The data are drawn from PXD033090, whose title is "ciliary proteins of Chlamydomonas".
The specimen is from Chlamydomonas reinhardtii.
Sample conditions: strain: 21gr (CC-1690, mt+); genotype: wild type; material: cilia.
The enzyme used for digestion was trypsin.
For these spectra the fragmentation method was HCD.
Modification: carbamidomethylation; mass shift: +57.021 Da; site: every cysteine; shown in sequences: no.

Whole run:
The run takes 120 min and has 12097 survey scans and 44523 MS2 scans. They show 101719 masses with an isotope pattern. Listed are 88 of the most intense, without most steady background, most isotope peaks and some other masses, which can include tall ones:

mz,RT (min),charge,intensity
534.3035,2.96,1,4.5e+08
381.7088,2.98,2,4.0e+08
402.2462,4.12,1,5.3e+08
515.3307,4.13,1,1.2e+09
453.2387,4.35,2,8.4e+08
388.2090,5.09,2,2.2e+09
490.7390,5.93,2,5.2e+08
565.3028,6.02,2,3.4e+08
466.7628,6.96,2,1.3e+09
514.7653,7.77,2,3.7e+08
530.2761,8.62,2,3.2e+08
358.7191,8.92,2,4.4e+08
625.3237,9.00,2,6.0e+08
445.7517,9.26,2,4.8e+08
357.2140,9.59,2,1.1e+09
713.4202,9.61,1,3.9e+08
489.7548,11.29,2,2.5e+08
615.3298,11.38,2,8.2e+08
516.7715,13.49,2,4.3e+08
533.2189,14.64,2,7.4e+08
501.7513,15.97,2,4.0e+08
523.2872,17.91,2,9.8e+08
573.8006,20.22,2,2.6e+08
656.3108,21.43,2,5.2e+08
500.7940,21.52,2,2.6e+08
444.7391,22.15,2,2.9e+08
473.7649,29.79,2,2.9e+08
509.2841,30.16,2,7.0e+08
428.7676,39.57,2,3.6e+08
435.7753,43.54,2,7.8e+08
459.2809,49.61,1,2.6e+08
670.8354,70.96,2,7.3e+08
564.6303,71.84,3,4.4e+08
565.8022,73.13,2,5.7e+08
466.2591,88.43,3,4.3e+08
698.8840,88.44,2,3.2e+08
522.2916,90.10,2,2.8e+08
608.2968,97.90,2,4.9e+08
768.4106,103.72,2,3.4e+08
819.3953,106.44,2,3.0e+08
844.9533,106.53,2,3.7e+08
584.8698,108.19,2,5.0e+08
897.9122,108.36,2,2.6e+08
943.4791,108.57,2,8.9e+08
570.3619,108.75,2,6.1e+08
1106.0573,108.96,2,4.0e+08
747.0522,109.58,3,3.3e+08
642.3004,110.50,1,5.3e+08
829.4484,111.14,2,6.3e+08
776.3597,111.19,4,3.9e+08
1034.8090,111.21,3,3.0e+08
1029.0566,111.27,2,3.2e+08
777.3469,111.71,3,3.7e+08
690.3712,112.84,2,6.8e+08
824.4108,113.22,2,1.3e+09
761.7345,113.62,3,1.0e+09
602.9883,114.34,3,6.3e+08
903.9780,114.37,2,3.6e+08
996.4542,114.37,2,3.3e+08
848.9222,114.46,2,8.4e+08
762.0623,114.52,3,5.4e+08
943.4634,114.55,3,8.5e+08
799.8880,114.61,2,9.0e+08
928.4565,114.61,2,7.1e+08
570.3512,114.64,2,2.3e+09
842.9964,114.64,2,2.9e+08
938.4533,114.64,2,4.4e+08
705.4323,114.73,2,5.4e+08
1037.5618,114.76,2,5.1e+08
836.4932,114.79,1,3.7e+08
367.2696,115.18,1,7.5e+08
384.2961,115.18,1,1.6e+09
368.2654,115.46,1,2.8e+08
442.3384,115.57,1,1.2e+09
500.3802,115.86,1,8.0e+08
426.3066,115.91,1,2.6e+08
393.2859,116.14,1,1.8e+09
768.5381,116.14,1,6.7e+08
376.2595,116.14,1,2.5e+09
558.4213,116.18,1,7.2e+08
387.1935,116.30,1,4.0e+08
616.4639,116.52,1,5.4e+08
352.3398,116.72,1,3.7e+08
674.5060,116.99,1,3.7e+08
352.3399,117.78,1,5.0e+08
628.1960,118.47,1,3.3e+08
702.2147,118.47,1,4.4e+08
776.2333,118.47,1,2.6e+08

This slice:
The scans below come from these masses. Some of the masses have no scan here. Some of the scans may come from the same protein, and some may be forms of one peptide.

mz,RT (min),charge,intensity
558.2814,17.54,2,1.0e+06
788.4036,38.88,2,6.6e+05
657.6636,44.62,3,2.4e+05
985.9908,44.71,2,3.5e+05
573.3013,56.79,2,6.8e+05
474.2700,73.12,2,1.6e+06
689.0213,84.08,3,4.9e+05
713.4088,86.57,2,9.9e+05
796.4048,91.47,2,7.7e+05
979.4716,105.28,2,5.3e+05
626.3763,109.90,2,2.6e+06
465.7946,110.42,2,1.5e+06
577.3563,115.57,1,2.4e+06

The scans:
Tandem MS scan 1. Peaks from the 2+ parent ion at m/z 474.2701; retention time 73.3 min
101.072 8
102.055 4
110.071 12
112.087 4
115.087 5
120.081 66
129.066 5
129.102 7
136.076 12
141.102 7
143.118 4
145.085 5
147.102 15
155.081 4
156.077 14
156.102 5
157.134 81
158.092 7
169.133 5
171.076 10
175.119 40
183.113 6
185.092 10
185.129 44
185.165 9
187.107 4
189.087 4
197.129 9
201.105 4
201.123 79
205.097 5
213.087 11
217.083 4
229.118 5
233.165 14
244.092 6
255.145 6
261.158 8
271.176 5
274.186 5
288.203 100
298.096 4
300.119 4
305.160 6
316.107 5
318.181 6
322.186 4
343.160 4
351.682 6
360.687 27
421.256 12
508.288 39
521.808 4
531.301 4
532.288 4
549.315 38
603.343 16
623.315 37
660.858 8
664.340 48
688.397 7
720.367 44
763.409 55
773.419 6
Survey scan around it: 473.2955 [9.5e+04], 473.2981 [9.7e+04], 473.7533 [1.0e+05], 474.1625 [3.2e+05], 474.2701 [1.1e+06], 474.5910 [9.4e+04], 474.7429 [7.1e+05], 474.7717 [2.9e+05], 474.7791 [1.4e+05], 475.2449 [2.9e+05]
Sequence: ALVDQFVR (almost certain)
Protein: AAA+ ATPase domain-containing protein (CHLRE_02g107350v5, A0A2K3E2Q0)
Assignments: 175.119 y1+; 274.186 y2+; 421.256 y3+; 549.315 y4+; 664.340 y5+; 763.409 y6+; 185.129 b2+; 773.419 b7+; 158.092 y1-NH3+; 531.301 y4-H2O+; 532.288 y4-NH3+; 157.134 a2+; 343.160 int(VDQ); 101.072 Q immonium; 112.087 R-NH3 immonium; 120.081 F immonium

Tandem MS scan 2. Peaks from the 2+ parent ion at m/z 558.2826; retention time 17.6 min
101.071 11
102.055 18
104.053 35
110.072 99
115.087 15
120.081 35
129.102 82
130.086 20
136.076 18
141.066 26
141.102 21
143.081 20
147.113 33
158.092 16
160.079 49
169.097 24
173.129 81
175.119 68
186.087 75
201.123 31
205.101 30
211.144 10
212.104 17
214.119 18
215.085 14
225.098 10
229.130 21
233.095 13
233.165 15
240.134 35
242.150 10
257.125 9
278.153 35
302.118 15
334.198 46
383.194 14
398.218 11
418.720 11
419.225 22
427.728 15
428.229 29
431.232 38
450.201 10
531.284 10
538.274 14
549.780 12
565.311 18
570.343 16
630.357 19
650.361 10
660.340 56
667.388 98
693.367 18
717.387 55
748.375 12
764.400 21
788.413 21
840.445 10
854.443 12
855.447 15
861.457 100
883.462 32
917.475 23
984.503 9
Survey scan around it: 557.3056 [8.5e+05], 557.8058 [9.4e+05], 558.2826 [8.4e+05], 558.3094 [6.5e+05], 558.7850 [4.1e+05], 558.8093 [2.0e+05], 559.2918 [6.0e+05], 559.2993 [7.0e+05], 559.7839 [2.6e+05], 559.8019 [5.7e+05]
Sequence: MTSEPPQGLR (almost certain)
Protein: AAA+ ATPase domain-containing protein (CHLRE_02g107350v5, A0A2K3E2Q0)
Assignments: 175.119 y1+; 570.343 y5+; 667.388 y6+; 334.198 y6++; 883.462 y8+; 984.503 y9+; 233.095 b2+; 158.092 y1-NH3+; 650.361 y6-NH3+; 215.085 b2-H2O+; 302.118 b3-H2O+; 205.101 a2+; 101.071 Q immonium; 102.055 E immonium; 104.053 M immonium

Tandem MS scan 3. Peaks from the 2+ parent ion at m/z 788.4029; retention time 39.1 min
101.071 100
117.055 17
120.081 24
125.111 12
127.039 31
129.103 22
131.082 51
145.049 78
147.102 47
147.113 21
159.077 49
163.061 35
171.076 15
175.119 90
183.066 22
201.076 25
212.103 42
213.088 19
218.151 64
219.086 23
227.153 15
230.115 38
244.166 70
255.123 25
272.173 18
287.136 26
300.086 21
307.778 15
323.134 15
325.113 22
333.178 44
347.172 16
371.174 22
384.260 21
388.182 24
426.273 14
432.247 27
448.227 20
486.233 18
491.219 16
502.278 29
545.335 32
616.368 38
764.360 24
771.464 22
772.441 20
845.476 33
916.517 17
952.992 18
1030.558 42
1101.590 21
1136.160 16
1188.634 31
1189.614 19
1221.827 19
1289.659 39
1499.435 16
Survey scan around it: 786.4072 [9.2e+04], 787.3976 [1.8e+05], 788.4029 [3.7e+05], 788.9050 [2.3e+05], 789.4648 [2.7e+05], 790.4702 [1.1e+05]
Sequence: SAQTSANATQALVDAK (almost certain)
Protein: AAA+ ATPase domain-containing protein (CHLRE_02g107350v5, A0A2K3E2Q0)
Assignments: 147.113 y1+; 218.151 y2+; 333.178 y3+; 432.247 y4+; 545.335 y5+; 616.368 y6+; 845.476 y8+; 916.517 y9+; 1030.558 y10+; 1101.590 y11+; 1188.634 y12+; 159.077 b2+; 287.136 b3+; 388.182 b4+; 129.103 y1-H2O+; 131.082 a2+; 101.071 Q immonium

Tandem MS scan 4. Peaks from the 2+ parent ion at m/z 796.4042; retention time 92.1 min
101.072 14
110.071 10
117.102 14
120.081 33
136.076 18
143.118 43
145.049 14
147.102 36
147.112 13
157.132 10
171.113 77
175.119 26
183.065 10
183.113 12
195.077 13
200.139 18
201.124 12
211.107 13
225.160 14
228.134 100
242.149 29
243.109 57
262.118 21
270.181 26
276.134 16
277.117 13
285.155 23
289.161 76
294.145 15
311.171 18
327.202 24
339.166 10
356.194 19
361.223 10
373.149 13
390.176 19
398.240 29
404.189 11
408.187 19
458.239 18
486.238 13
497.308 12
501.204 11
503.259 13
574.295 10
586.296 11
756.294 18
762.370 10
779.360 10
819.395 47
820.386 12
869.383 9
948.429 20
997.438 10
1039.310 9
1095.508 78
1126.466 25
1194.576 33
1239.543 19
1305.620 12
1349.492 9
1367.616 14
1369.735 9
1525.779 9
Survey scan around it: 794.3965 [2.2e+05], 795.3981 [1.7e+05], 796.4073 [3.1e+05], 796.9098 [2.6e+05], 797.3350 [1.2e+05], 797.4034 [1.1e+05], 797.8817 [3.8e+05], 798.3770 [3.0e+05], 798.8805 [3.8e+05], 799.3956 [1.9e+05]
Sequence: AVVQVFEGTSGIDNR (highly likely)
Protein: Vacuolar proton pump subunit B (CHLRE_02g076350v5, A8IA45)
Assignments: 175.119 y1+; 289.161 y2+; 404.189 y3+; 574.295 y5+; 762.370 y7+; 819.395 y8+; 948.429 y9+; 1095.508 y10+; 1194.576 y11+; 171.113 b2+; 270.181 b3+; 398.240 b4+; 497.308 b5+; 143.118 a2+; 327.202 int(VVQ); 101.072 Q immonium; 120.081 F immonium

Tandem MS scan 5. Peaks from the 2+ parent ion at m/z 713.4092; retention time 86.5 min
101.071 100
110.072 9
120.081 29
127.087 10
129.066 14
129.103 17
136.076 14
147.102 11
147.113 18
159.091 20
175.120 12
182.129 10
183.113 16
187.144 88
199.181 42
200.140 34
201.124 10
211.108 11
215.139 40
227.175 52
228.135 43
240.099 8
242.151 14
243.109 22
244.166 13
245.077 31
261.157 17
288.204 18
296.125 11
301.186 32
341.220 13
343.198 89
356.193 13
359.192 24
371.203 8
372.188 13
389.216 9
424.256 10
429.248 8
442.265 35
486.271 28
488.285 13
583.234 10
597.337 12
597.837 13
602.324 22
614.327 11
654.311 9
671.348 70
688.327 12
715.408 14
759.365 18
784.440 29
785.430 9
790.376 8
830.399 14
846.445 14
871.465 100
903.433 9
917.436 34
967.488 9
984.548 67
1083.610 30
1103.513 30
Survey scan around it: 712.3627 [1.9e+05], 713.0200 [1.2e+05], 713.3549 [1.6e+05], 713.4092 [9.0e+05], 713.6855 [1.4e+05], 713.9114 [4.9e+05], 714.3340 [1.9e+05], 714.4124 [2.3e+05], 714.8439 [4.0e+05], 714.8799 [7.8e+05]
Sequence: TLQVISLGQGQGPK (almost certain)
Protein: AAA+ ATPase domain-containing protein (CHLRE_02g107350v5, A0A2K3E2Q0)
Assignments: 147.113 y1+; 244.166 y2+; 301.186 y3+; 429.248 y4+; 486.271 y5+; 614.327 y6+; 671.348 y7+; 784.440 y8+; 871.465 y9+; 984.548 y10+; 1083.610 y11+; 215.139 b2+; 343.198 b3+; 442.265 b4+; 129.103 y1-H2O+; 597.337 y12-H2O++; 597.837 y12-NH3++; 424.256 b4-H2O+; 187.144 a2+; 183.113 int(IS-H2O); 200.140 int(QV-CO); 201.124 int(IS); 228.135 int(QV); 242.151 int(LQ); 243.109 int(GQG); 341.220 int(LQV); 356.193 int(LGQG); 101.071 Q immonium

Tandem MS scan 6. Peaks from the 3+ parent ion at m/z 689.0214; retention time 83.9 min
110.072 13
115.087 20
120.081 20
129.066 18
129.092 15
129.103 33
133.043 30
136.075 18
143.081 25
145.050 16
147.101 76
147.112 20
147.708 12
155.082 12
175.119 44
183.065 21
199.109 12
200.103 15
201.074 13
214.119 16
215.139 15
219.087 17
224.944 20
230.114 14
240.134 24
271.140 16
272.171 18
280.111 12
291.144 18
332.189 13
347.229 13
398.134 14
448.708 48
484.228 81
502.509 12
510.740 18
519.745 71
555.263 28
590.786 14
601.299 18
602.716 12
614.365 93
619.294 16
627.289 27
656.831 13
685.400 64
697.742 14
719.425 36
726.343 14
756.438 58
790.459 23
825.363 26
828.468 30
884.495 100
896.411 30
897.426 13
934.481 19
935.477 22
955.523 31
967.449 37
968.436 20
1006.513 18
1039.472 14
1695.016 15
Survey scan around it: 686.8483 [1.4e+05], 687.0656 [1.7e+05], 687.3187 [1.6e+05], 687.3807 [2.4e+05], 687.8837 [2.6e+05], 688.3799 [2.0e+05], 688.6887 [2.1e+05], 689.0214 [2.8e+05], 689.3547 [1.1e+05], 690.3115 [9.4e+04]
Sequence: SIHASAEEAAAAAGAAAPTVAAR selected as M+1 (almost certain)
Protein: AAA+ ATPase domain-containing protein (CHLRE_02g107350v5, A0A2K3E2Q0)
Assignments: 175.119 y1+; 614.365 y6+; 685.400 y7+; 756.438 y8+; 884.495 y10+; 955.523 y11+; 896.411 b9+; 448.708 b9++; 967.449 b10+; 484.228 b10++; 519.745 b11++; 555.263 b12++; 590.786 b13++; 619.294 b14++; 510.740 b11-H2O++; 115.087 int(AA-CO); 129.066 int(AG); 143.081 int(AA); 199.109 int(PT); 200.103 int(AAG); 214.119 int(AAA); 230.114 int(ASA); 240.134 int(AAP); 271.140 int(AAAG); 110.072 H immonium

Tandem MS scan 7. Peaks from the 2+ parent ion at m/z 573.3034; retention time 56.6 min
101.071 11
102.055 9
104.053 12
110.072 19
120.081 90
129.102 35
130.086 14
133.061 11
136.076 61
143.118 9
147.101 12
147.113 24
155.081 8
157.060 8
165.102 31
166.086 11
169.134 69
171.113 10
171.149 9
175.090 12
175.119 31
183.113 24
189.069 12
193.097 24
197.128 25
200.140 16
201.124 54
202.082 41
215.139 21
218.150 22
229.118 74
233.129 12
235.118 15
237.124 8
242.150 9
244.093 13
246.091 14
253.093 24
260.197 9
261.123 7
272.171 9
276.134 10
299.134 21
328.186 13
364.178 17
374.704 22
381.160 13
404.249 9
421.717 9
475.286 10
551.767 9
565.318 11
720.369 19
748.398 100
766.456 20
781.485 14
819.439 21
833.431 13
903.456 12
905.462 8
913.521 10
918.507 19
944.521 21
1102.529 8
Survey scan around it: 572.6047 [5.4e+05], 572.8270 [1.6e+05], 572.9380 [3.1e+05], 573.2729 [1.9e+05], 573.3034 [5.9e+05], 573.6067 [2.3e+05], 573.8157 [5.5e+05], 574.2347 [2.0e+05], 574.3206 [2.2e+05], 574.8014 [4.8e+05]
Sequence: SNPVPYEALR (highly likely)
Protein: AAA+ ATPase domain-containing protein (CHLRE_02g107350v5, A0A2K3E2Q0)
Assignments: 175.119 y1+; 748.398 y6+; 374.704 y6++; 944.521 y8+; 202.082 b2+; 299.134 b3+; 102.055 E immonium; 136.076 Y immonium
Probably mixed in: VEVVNMAGTVK (2+, m/z 573.82): 147.113 y1+; 229.118 b2+; 328.186 b3+; 404.249 y4+; 475.286 y5+; 720.369 y7+; 819.439 y8+; 918.507 y9+

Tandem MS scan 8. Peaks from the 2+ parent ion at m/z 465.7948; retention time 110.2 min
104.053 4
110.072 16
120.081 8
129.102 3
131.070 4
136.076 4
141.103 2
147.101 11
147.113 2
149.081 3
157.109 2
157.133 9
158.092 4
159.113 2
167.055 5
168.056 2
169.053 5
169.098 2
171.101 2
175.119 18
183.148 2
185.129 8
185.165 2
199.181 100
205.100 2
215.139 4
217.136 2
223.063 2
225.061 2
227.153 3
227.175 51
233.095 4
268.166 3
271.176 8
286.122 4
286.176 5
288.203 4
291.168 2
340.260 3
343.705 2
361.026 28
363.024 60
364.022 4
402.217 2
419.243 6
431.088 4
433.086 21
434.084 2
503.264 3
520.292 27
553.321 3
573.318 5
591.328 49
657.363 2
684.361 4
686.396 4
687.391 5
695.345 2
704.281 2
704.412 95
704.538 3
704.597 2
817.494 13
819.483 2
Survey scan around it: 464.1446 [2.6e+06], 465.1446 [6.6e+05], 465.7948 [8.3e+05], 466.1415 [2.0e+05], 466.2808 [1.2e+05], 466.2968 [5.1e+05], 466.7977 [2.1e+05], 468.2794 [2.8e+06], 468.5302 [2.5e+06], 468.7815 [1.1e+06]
Sequence: LLLATMLR (almost certain)
Protein: AAA+ ATPase domain-containing protein (CHLRE_02g107350v5, A0A2K3E2Q0)
Assignments: 175.119 y1+; 288.203 y2+; 419.243 y3+; 520.292 y4+; 591.328 y5+; 704.412 y6+; 817.494 y7+; 227.175 b2+; 340.260 b3+; 157.109 y1-H2O+; 158.092 y1-NH3+; 271.176 y2-NH3+; 402.217 y3-NH3+; 503.264 y4-NH3+; 573.318 y5-H2O+; 686.396 y6-H2O+; 687.391 y6-NH3+; 343.705 y6-H2O++; 199.181 a2+; 157.133 int(LA-CO); 185.129 int(LA); 205.100 int(TM-CO); 233.095 int(TM); 268.166 int(LAT-H2O); 286.176 int(LAT); 104.053 M immonium

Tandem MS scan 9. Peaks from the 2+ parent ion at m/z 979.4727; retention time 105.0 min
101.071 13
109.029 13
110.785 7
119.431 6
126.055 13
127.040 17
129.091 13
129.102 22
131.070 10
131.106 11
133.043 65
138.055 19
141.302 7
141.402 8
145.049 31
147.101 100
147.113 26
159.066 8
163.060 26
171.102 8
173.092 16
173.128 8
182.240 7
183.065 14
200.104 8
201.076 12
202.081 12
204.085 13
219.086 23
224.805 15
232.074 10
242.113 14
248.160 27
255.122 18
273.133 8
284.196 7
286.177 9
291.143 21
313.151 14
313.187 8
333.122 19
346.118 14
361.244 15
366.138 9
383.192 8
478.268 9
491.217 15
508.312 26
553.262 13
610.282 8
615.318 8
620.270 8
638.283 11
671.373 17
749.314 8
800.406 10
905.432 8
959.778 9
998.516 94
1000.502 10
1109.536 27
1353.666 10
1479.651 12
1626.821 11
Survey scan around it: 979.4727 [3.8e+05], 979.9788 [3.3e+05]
Sequence: TACANSNLQPTEYFITK (almost certain)
Protein: AAA+ ATPase domain-containing protein (CHLRE_02g107350v5, A0A2K3E2Q0)
Assignments: 147.113 y1+; 248.160 y2+; 361.244 y3+; 508.312 y4+; 671.373 y5+; 998.516 y8+; 173.092 b2+; 333.122 b3+; 129.102 y1-H2O+; 346.118 int(CAN); 553.262 int(EYFI); 638.283 int(PTEYF); 101.071 Q immonium; 133.043 C(cam) immonium

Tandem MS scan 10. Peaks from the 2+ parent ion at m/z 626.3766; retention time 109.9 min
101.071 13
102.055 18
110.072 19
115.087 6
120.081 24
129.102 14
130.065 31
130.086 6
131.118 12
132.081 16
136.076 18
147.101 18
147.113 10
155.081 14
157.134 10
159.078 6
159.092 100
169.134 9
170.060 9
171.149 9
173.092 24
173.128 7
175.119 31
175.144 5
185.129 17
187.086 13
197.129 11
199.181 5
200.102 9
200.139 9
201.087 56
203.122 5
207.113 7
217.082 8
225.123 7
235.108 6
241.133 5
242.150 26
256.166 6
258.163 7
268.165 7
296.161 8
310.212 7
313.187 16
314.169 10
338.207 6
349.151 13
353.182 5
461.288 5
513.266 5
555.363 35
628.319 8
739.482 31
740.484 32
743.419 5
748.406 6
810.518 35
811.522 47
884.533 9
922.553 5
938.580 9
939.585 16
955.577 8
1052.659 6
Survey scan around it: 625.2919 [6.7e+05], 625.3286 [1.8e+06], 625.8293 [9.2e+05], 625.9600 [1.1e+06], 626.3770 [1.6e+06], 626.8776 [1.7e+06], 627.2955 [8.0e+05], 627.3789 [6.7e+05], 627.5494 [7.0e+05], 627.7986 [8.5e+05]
Sequence: AELQALAPVLAR (almost certain)
Protein: AAA+ ATPase domain-containing protein (CHLRE_02g107350v5, A0A2K3E2Q0)
Assignments: 175.119 y1+; 555.363 y5+; 739.482 y7+; 810.518 y8+; 938.580 y9+; 201.087 b2+; 314.169 b3+; 513.266 b5+; 296.161 b3-H2O+; 173.092 a2+; 256.166 int(ALA); 268.165 int(APV); 310.212 int(PVL); 313.187 int(LQA); 101.071 Q immonium; 102.055 E immonium

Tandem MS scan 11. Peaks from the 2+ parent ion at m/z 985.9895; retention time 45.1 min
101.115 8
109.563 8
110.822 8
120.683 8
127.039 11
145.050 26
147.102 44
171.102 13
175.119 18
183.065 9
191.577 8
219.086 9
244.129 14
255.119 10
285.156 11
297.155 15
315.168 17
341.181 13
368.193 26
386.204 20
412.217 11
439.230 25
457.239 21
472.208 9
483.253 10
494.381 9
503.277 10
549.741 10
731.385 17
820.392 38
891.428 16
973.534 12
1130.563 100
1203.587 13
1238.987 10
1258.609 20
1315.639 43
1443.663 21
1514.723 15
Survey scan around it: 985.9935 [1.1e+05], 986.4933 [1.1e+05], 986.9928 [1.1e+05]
Sequence: TAAAAAAQGGAPAAAPSASATMR (highly likely)
Protein: AAA+ ATPase domain-containing protein (CHLRE_02g107350v5, A0A2K3E2Q0)
Assignments: 175.119 y1+; 820.392 y8+; 891.428 y9+; 1130.563 y12+; 1258.609 y14+; 1315.639 y15+; 1514.723 y17+; 244.129 b3+; 315.168 b4+; 386.204 b5+; 457.239 b6+; 297.155 b4-H2O+; 368.193 b5-H2O+; 439.230 b6-H2O+; 285.156 int(AAAA)

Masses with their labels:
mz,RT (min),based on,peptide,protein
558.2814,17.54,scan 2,MTSEPPQGLR,AAA+ ATPase domain-containing protein (A0A2K3E2Q0)
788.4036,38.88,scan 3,SAQTSANATQALVDAK,AAA+ ATPase domain-containing protein (A0A2K3E2Q0)
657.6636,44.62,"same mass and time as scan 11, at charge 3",TAAAAAAQGGAPAAAPSASATMR,AAA+ ATPase domain-containing protein (A0A2K3E2Q0)
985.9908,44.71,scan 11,TAAAAAAQGGAPAAAPSASATMR,AAA+ ATPase domain-containing protein (A0A2K3E2Q0)
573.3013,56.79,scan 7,SNPVPYEALR,AAA+ ATPase domain-containing protein (A0A2K3E2Q0)
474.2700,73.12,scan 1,ALVDQFVR,AAA+ ATPase domain-containing protein (A0A2K3E2Q0)
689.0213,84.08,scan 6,SIHASAEEAAAAAGAAAPTVAAR selected as M+1,AAA+ ATPase domain-containing protein (A0A2K3E2Q0)
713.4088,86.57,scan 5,TLQVISLGQGQGPK,AAA+ ATPase domain-containing protein (A0A2K3E2Q0)
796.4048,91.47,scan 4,AVVQVFEGTSGIDNR,Vacuolar proton pump subunit B (A8IA45)
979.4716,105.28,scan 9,TACANSNLQPTEYFITK,AAA+ ATPase domain-containing protein (A0A2K3E2Q0)
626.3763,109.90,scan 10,AELQALAPVLAR,AAA+ ATPase domain-containing protein (A0A2K3E2Q0)
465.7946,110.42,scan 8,LLLATMLR,AAA+ ATPase domain-containing protein (A0A2K3E2Q0)
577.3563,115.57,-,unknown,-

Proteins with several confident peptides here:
- Scans 1, 2, 3, 5, 6, 7, 8, 9, 10 and 11: 10 peptides of AAA+ ATPase domain-containing protein (CHLRE_02g107350v5, A0A2K3E2Q0). These scans cover residues 2180-2196, 2530-2537, 2709-2724, 2910-2932, 3363-3374, 4010-4032, 4254-4267, 4336-4345, 4475-4484 and 4503-4510 of its 4906 residues.